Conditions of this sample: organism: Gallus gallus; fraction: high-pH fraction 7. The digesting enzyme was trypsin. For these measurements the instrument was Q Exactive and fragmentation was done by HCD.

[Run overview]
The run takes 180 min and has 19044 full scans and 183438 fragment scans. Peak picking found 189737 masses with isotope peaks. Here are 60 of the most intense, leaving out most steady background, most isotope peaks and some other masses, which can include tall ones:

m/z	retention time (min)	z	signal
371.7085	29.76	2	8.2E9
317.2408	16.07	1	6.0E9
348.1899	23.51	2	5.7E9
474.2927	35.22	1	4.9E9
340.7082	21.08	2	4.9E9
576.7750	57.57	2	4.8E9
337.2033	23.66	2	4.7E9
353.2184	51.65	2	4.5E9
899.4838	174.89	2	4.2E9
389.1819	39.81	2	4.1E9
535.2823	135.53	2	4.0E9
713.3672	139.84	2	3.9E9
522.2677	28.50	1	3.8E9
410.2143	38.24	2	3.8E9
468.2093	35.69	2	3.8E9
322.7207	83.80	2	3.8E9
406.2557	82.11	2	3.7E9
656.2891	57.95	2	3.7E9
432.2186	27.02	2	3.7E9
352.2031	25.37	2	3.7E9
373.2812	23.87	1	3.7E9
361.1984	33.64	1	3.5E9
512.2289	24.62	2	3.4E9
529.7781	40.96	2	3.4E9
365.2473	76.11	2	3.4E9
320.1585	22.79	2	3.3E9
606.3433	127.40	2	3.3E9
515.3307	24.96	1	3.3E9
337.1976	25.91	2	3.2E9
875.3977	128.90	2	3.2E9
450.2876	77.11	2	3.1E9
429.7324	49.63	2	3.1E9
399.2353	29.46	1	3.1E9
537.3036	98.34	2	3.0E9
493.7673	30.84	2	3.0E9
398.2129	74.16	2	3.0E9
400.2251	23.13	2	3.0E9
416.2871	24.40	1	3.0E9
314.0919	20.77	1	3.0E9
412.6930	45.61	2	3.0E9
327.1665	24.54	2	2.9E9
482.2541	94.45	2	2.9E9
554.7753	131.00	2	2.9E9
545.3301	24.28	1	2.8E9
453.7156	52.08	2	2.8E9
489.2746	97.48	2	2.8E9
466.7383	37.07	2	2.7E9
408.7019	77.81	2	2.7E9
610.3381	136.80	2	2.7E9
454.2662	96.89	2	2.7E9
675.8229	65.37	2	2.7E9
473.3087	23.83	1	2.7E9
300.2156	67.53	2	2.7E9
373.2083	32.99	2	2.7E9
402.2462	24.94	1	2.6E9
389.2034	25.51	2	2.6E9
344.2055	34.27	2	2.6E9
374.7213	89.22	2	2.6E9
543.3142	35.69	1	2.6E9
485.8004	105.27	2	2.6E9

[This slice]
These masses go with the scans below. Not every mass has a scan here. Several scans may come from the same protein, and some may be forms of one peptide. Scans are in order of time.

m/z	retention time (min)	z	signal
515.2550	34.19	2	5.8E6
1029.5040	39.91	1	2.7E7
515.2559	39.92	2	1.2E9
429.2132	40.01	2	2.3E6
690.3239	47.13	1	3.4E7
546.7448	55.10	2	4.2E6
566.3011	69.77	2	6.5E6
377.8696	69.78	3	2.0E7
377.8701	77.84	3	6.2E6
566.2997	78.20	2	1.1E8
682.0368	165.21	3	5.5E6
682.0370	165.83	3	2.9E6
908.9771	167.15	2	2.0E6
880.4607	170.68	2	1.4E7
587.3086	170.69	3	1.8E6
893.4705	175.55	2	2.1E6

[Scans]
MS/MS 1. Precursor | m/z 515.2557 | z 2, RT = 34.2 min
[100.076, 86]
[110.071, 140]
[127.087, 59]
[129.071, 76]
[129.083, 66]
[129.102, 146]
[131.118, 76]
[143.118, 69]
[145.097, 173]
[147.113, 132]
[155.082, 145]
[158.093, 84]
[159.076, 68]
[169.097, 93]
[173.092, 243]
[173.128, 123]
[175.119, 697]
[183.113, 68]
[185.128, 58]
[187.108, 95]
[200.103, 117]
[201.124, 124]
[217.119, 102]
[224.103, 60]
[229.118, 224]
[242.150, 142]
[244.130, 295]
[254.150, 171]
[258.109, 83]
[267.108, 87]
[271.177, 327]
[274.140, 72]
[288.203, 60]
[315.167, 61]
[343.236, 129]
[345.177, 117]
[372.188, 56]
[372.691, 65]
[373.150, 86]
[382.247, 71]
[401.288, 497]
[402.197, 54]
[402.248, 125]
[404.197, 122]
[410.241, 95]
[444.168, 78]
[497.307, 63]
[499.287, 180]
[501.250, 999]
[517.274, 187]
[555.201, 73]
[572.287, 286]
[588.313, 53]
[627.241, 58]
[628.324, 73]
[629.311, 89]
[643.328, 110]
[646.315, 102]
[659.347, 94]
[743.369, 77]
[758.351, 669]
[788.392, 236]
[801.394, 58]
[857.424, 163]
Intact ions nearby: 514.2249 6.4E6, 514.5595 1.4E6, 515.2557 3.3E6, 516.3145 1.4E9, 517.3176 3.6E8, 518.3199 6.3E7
Sequence: ATVDAAPPC[+57.0215]K, probability 0.99
Fragment annotation: y1 (147.113); y3 (404.197); y4 (501.250); y5 (572.287); y6 (643.328); y7 (758.351); y8 (857.424); b2 (173.092); y1-H2O (129.102); b2-H2O (155.082); b3-H2O (254.150); a2 (145.097); int. DAA (258.109)

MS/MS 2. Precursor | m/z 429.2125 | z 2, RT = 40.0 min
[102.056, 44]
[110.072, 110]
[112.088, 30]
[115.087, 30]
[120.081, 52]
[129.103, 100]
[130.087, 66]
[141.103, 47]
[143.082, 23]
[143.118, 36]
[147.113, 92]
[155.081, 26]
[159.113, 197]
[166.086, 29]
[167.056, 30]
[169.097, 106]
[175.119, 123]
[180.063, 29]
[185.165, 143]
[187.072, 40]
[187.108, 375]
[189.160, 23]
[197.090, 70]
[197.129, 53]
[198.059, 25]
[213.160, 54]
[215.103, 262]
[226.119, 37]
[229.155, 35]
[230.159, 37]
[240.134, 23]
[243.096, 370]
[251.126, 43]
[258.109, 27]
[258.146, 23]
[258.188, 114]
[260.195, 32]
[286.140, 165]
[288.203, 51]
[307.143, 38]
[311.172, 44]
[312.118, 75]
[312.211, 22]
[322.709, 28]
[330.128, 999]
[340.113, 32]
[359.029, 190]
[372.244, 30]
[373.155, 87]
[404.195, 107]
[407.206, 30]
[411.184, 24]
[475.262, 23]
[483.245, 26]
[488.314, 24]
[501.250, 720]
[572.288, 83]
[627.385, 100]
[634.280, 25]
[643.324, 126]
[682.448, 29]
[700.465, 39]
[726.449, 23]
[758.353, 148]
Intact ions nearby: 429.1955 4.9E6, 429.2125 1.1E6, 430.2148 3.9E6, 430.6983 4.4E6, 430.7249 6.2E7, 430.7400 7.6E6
Compared with scan 1, the neutral mass is about 172.09 Da lighter. The peaks in common include that scan's y1, y3, y4, y5, y6 and y7.
Sequence: VDAAPPC[+57.0215]K, probability 0.99
Fragment annotation: y1 (147.113); y2 (307.143); y3 (404.195); y4 (501.250); y4²⁺ (251.126); y5 (572.288); y6 (643.324); y7 (758.353); b2 (215.103); b3 (286.140); y1-H2O (129.103); y1-NH3 (130.087); b2-H2O (197.090); a2 (187.108); a3 (258.146); int. AAP (240.134); int. DAA (258.109)

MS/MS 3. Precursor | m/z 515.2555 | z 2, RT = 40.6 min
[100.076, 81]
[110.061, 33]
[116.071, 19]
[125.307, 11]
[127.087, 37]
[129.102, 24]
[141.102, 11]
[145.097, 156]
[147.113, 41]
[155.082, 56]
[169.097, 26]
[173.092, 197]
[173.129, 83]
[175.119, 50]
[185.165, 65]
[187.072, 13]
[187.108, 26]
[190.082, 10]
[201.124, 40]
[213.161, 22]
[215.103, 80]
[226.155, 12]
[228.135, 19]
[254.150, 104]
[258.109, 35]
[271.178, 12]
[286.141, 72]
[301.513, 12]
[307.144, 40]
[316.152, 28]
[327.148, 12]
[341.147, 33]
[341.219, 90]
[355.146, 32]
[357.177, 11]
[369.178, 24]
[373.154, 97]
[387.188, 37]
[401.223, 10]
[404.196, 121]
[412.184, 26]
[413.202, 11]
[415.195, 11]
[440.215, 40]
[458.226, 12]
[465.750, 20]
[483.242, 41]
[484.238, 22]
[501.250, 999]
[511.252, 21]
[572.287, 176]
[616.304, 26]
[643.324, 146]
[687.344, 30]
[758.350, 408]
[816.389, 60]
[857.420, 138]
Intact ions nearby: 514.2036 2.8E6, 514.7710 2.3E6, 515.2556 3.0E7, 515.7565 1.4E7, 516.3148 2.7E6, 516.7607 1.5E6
Same precursor as scan 1, but 6 min later. Recurring here: that scan's b2, y1, y3, y4, y5, y6, y7 and y8.
Sequence: ATVDAAPPC[+57.0215]K, probability 0.99
Fragment annotation: y1 (147.113); y2 (307.144); y3 (404.196); y4 (501.250); y5 (572.287); y6 (643.324); y7 (758.350); y8 (857.420); b2 (173.092); b4 (387.188); b5 (458.226); y1-H2O (129.102); y4-H2O (483.242); b2-H2O (155.082); b3-H2O (254.150); b4-H2O (369.178); b5-H2O (440.215); b6-H2O (511.252); a2 (145.097); int. AP-CO (141.102); int. AP (169.097); int. TV-CO (173.129); int. DA (187.072); int. VD-CO (187.108); int. TV (201.124); int. VD (215.103); int. DAA (258.109); int. VDA (286.141); int. TVD (316.152); int. PPC[+57.0215] (355.146); int. VDAA (357.177)

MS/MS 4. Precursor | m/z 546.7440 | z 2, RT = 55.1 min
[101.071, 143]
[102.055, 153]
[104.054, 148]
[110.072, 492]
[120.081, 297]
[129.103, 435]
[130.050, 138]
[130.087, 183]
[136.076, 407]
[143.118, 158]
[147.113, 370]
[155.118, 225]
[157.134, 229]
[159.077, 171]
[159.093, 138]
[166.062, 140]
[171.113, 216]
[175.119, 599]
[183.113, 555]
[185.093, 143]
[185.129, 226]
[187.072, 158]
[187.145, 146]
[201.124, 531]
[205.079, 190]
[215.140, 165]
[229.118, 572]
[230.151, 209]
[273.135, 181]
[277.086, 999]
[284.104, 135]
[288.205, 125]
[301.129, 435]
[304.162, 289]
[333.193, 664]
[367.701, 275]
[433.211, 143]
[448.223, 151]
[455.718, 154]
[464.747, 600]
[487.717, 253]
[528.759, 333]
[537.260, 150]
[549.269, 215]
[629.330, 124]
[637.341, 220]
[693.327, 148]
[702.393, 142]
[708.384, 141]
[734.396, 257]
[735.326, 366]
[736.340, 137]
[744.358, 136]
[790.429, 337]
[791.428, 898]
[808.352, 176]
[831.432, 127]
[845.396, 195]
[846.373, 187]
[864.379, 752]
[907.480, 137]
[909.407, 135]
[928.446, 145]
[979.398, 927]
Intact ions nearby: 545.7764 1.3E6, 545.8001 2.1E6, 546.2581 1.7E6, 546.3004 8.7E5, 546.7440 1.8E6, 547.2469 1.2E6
Sequence: IDEGETDWK, probability 0.95
Fragment annotation: y1 (147.113); y2 (333.193); y3 (448.223); y4 (549.269); y6 (735.326); y7 (864.379); y8 (979.398); b2 (229.118); y1-H2O (129.103); y1-NH3 (130.087); y7-H2O (846.373); a2 (201.124); imm E (102.055); imm W (159.093)

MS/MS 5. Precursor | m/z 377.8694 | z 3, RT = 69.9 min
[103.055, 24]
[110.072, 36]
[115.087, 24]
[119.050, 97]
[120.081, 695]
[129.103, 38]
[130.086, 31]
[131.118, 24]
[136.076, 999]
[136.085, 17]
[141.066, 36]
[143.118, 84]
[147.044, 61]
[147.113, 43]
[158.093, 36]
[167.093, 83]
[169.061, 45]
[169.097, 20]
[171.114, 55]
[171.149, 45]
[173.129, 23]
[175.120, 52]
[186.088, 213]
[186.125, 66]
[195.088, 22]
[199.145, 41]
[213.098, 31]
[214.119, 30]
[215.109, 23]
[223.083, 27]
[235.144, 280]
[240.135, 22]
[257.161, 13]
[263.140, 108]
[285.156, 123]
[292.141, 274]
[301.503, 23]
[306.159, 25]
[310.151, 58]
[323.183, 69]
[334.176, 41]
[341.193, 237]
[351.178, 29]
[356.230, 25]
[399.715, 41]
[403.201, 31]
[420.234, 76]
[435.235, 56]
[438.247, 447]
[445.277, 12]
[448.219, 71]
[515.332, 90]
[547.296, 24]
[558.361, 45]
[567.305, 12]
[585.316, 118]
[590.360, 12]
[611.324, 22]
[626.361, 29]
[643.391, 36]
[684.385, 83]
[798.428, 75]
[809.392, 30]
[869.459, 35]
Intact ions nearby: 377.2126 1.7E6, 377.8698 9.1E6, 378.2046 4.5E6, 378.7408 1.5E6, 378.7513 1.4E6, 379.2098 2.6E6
Sequence: YVANVFPH[+57.0215]K, probability 0.90
Fragment annotation: y1 (147.113); y2 (341.193); y3 (438.247); y4 (585.316); y5 (684.385); y6 (798.428); y6²⁺ (399.715); y7 (869.459); y7²⁺ (435.235); b2 (263.140); b3 (334.176); b4 (448.219); b5 (547.296); y1-H2O (129.103); y1-NH3 (130.086); y2-H2O (323.183); y3-H2O (420.234); y4-H2O (567.305); a2 (235.144); int. VA-CO (143.118); int. AN-CO (158.093); int. VA (171.114); int. AN (186.088); int. NV-CO (186.125); int. NV (214.119); int. VAN (285.156); int. PH[+57.0215] (292.141); imm H (110.072); imm F (120.081); imm Y (136.076)

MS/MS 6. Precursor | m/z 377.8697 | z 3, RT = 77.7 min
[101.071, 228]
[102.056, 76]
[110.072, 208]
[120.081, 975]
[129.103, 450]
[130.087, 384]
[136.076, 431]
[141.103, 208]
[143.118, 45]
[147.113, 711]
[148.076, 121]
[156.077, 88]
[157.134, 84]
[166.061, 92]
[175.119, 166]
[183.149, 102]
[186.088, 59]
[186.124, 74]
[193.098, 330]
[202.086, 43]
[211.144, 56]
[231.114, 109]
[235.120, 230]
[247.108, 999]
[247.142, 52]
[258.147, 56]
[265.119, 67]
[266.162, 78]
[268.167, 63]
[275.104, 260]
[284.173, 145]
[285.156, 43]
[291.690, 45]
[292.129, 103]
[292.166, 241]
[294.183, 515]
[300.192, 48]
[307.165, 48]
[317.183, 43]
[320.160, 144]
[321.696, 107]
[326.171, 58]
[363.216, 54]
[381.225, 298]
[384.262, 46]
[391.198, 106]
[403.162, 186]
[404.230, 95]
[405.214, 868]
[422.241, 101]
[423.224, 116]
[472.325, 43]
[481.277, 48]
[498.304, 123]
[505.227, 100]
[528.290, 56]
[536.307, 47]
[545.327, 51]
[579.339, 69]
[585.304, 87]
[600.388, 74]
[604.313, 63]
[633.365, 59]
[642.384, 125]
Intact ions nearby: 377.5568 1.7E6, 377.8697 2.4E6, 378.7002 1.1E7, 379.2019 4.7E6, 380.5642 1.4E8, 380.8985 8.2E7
Sequence: [+57.0215]-YVANVFPHK, probability 0.70
Fragment annotation: y1 (147.113); y2 (284.173); y3 (381.225); y4 (528.290); b2 (320.160); b3 (391.198); b5 (604.313); y1-H2O (129.103); y1-NH3 (130.087); y2-H2O (266.162); y3-H2O (363.216); a1 (193.098); a2 (292.166); int. VAN (285.156); imm H (110.072); imm F (120.081); imm Y (136.076)

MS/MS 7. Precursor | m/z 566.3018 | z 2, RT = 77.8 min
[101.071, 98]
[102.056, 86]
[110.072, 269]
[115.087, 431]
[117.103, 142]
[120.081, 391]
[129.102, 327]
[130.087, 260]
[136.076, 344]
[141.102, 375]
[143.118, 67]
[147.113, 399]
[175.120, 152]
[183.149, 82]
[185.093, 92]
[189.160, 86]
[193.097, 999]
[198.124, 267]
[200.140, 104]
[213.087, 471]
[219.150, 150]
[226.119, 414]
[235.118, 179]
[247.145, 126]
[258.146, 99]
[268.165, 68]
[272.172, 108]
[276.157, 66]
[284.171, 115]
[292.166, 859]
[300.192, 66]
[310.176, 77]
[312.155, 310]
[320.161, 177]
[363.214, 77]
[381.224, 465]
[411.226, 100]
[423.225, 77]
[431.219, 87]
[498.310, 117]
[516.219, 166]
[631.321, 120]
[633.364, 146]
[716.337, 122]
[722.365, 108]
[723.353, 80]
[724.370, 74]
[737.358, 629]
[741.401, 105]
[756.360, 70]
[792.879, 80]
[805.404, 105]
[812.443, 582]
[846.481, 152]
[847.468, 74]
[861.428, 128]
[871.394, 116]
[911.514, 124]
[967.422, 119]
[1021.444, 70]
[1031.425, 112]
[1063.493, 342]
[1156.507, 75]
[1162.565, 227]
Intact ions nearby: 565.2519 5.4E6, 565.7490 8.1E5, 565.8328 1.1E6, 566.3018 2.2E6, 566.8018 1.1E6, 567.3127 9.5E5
Sequence: [+57.0215]-YVANVFPHK, probability 0.85
Fragment annotation: y1 (147.113); y2 (284.171); y3 (381.224); y6 (741.401); y7 (812.443); y8 (911.514); b2 (320.161); y1-H2O (129.102); y1-NH3 (130.087); y3-H2O (363.214); a1 (193.097); a2 (292.166); imm H (110.072); imm F (120.081); imm Y (136.076)

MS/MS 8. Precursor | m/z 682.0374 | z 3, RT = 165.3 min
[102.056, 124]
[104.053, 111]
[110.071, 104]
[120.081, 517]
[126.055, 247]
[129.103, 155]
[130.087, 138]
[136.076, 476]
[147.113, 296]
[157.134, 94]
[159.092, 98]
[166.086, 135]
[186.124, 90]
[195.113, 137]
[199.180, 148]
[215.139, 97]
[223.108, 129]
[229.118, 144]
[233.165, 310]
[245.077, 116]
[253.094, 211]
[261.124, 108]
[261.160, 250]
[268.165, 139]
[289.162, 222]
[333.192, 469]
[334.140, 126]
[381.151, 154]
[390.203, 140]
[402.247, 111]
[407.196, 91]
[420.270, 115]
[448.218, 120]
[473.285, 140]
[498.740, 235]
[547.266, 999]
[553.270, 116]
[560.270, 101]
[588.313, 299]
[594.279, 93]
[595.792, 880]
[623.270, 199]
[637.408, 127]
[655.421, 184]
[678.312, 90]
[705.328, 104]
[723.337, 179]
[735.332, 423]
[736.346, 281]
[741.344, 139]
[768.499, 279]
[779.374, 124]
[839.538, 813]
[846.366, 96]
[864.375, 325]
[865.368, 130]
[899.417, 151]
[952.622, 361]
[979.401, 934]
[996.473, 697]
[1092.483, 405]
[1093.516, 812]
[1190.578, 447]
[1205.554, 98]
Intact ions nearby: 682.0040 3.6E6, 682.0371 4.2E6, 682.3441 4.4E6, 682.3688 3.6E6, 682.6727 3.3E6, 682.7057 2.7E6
Compared with scan 4, this peptide measures about 951.62 Da heavier. Recurring here: scan 4's y1, y2, y3, y6, y7 and y8.
Sequence: VK[+57.0215]VLGTLALIDEGETDWK, probability 0.70
Fragment annotation: y1 (147.113); y2 (333.192); y3 (448.218); y5 (678.312); y6 (735.332); y7 (864.375); y8 (979.401); y9 (1092.483); y10 (1205.554); b6 (655.421); b7 (768.499); b8 (839.538); b8²⁺ (420.270); b9 (952.622); y1-H2O (129.103); y1-NH3 (130.087); y7-H2O (846.366); y10-H2O²⁺ (594.279); b2-NH3 (268.165); b6-H2O (637.408); imm E (102.056); imm W (159.092)

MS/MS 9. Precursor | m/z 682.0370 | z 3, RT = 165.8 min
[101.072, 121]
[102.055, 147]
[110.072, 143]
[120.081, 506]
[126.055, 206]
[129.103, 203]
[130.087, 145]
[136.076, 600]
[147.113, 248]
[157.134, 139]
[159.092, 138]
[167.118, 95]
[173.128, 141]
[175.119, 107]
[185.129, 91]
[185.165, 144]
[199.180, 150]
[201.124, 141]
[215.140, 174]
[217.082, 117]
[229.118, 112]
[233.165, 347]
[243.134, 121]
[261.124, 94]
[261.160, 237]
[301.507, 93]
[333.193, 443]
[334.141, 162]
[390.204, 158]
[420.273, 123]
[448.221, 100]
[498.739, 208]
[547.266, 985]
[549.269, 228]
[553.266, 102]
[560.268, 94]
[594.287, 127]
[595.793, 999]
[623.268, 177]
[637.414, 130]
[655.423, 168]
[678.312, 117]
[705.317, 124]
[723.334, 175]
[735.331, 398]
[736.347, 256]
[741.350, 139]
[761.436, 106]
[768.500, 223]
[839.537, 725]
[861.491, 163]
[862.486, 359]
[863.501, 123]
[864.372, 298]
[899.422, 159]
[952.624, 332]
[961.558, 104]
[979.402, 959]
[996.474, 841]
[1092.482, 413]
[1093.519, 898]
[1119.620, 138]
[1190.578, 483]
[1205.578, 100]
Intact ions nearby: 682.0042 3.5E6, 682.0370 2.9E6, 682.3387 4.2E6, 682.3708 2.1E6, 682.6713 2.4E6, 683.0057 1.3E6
Compared with scan 4, the neutral mass is about 951.62 Da heavier. Recurring here: that scan's y1, y2, y3, y4, y6, y7 and y8.
Sequence: VK[+57.0215]VLGTLALIDEGETDWK, probability 0.65
Fragment annotation: y1 (147.113); y2 (333.193); y3 (448.221); y4 (549.269); y5 (678.312); y6 (735.331); y7 (864.372); y8 (979.402); y9 (1092.482); y10 (1205.578); b6 (655.423); b7 (768.500); b8 (839.537); b8²⁺ (420.273); b9 (952.624); y1-H2O (129.103); y1-NH3 (130.087); y10-H2O²⁺ (594.287); imm E (102.055); imm W (159.092)

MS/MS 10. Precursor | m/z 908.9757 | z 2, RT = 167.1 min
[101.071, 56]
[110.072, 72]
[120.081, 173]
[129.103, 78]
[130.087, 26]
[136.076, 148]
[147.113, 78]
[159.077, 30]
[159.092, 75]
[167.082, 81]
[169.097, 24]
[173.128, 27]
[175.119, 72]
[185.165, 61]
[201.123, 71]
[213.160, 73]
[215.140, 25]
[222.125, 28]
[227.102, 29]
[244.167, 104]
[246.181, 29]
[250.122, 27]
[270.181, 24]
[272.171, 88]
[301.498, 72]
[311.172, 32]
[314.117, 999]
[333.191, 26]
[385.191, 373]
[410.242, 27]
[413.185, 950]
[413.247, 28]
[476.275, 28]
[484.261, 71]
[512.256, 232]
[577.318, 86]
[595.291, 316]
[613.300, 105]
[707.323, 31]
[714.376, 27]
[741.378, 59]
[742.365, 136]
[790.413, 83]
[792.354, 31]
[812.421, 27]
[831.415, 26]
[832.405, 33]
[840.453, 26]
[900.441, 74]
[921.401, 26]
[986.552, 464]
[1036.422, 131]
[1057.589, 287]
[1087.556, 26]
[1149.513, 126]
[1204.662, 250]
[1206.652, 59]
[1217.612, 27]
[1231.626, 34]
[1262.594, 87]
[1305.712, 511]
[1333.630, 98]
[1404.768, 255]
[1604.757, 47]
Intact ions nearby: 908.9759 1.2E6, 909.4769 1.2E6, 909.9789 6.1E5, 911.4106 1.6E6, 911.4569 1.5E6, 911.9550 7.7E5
Sequence: VLGTLALIDEGE[+57.0215]TDWK, probability 0.25; alternatively VLGTLALIDEGETD[+57.0215]WK, probability 0.10
Localization is not certain.
Fragment annotation, taking the likeliest candidate: y1 (147.113); y2 (333.191); y6 (792.354); y7 (921.401); y8 (1036.422); y9 (1149.513); y10 (1262.594); y11 (1333.630); b2 (213.160); b3 (270.181); y1-H2O (129.103); y1-NH3 (130.087); a2 (185.165); imm W (159.092)

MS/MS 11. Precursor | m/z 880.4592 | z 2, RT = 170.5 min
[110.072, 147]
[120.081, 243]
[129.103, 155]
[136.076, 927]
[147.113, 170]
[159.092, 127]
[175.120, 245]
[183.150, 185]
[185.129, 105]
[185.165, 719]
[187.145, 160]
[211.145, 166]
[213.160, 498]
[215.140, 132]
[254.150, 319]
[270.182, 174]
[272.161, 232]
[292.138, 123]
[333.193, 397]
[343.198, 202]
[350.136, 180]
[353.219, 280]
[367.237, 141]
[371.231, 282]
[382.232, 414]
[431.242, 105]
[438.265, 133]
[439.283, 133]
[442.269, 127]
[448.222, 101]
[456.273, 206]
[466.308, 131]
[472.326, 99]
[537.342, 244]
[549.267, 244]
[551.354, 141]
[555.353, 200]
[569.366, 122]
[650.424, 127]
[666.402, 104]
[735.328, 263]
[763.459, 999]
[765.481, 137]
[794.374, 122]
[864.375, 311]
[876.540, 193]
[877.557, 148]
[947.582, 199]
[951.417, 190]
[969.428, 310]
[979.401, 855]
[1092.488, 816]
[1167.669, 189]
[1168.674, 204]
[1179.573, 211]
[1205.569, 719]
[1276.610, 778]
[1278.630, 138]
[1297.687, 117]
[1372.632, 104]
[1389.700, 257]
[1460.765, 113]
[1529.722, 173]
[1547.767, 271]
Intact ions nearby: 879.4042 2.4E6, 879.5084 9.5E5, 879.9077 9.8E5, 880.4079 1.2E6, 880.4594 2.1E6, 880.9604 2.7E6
Compared with scan 4, this peptide measures about 667.43 Da heavier. The peaks in common include that scan's y1, y2, y3, y4, y6, y7 and y8.
Sequence: VLGTLALIDEGETDWK, probability 0.98
Fragment annotation: y1 (147.113); y2 (333.193); y3 (448.222); y4 (549.267); y6 (735.328); y7 (864.375); y8 (979.401); y9 (1092.488); y10 (1205.569); y11 (1276.610); y12 (1389.700); y14 (1547.767); b2 (213.160); b3 (270.182); b4 (371.231); b6 (555.353); y1-H2O (129.103); b4-H2O (353.219); b5-H2O (466.308); b6-H2O (537.342); b7-H2O (650.424); a2 (185.165); int. LA (185.129); int. TL-CO (187.145); int. TL (215.140); int. LGT-H2O (254.150); int. LGT (272.161); int. GTLA (343.198); imm W (159.092)

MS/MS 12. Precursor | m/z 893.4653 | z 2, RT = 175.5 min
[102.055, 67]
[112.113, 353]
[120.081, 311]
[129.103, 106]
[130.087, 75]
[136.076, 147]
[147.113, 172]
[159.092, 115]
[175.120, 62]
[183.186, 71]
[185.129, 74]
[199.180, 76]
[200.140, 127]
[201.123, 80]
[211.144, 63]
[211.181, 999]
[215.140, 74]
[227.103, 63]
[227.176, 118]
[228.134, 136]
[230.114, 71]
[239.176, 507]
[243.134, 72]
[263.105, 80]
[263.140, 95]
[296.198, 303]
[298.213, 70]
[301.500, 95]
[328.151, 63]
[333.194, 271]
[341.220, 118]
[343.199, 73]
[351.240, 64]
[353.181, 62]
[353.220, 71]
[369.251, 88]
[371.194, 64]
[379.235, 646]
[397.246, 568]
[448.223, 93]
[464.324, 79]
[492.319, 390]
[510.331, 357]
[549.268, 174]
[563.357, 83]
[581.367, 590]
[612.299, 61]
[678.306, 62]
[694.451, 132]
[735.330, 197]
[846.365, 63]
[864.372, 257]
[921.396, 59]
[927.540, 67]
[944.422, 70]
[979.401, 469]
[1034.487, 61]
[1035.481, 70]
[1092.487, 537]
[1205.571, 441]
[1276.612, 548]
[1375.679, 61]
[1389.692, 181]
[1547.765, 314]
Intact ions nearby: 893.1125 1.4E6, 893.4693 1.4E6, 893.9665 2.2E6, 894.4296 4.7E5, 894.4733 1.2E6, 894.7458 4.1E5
Relative to scan 11, the neutral mass is about 26.01 Da heavier. The peaks in common include that scan's y6, y7, y8, y9, y10, y11, y12 and y14. Shifted by that mass: scan 11's b2 to 239.176, b3 to 296.198, b4 to 397.246, b6 to 581.367.
Sequence: [+26.0157]-VLGTLALIDEGETDWK, probability 0.75; alternatively [+26.0157]-VLGTIALIDEGETDWK, probability 0.10
These differ only by I and L, which have the same mass.
Fragment annotation, taking the likeliest candidate: y1 (147.113); y2 (333.194); y3 (448.223); y4 (549.268); y5 (678.306); y6 (735.330); y7 (864.372); y8 (979.401); y9 (1092.487); y10 (1205.571); y11 (1276.612); y12 (1389.692); y14 (1547.765); b2 (239.176); b3 (296.198); b4 (397.246); b5 (510.331); b6 (581.367); b7 (694.451); y1-H2O (129.103); y1-NH3 (130.087); y7-H2O (846.365); b4-H2O (379.235); b5-H2O (492.319); b6-H2O (563.357); a2 (211.181); a4 (369.251); int. LA (185.129); int. LI-CO (199.180); int. TL (215.140); int. LI (227.176); int. LAL (298.213); int. GTLA (343.199); imm E (102.055); imm W (159.092)

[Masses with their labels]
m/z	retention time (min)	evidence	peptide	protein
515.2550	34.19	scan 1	ATVDAAPPC[+57.0215]K	PPA1
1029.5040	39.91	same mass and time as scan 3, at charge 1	ATVDAAPPC[+57.0215]K	PPA1
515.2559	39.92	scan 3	ATVDAAPPC[+57.0215]K	PPA1
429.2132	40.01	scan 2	VDAAPPC[+57.0215]K	PPA1
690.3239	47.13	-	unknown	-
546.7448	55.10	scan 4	IDEGETDWK	PPA1 (or a close relative)
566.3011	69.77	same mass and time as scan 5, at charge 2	YVANVFPH[+57.0215]K	PPA1
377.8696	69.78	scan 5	YVANVFPH[+57.0215]K	PPA1
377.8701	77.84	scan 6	[+57.0215]-YVANVFPHK (uncertain)	PPA1, if the peptide is right
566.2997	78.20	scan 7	[+57.0215]-YVANVFPHK	PPA1
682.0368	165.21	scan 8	VK[+57.0215]VLGTLALIDEGETDWK (uncertain)	PPA1 (or a close relative), if the peptide is right
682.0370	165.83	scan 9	VK[+57.0215]VLGTLALIDEGETDWK (uncertain)	PPA1 (or a close relative), if the peptide is right
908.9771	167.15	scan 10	VLGTLALIDEGE[+57.0215]TDWK (only a guess)	PPA1 (or a close relative), if the peptide is right
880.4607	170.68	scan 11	VLGTLALIDEGETDWK	PPA1 (or a close relative)
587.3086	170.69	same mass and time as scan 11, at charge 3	VLGTLALIDEGETDWK	PPA1 (or a close relative)
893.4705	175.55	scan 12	[+26.0157]-VLGTLALIDEGETDWK (I or L uncertain)	PPA1 (or a close relative)

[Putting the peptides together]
- Scans 1, 2, 3, 4, 5, 7, 11 and 12: 5 peptides of inorganic diphosphatase (PPA1, A0A8V0ZE88). These scans cover residues 82-90, 113-128 and 234-243 of its 261 residues. 2 of the peptides could also come from a close relative. Scans 6, 8, 9 and 10 may belong here too.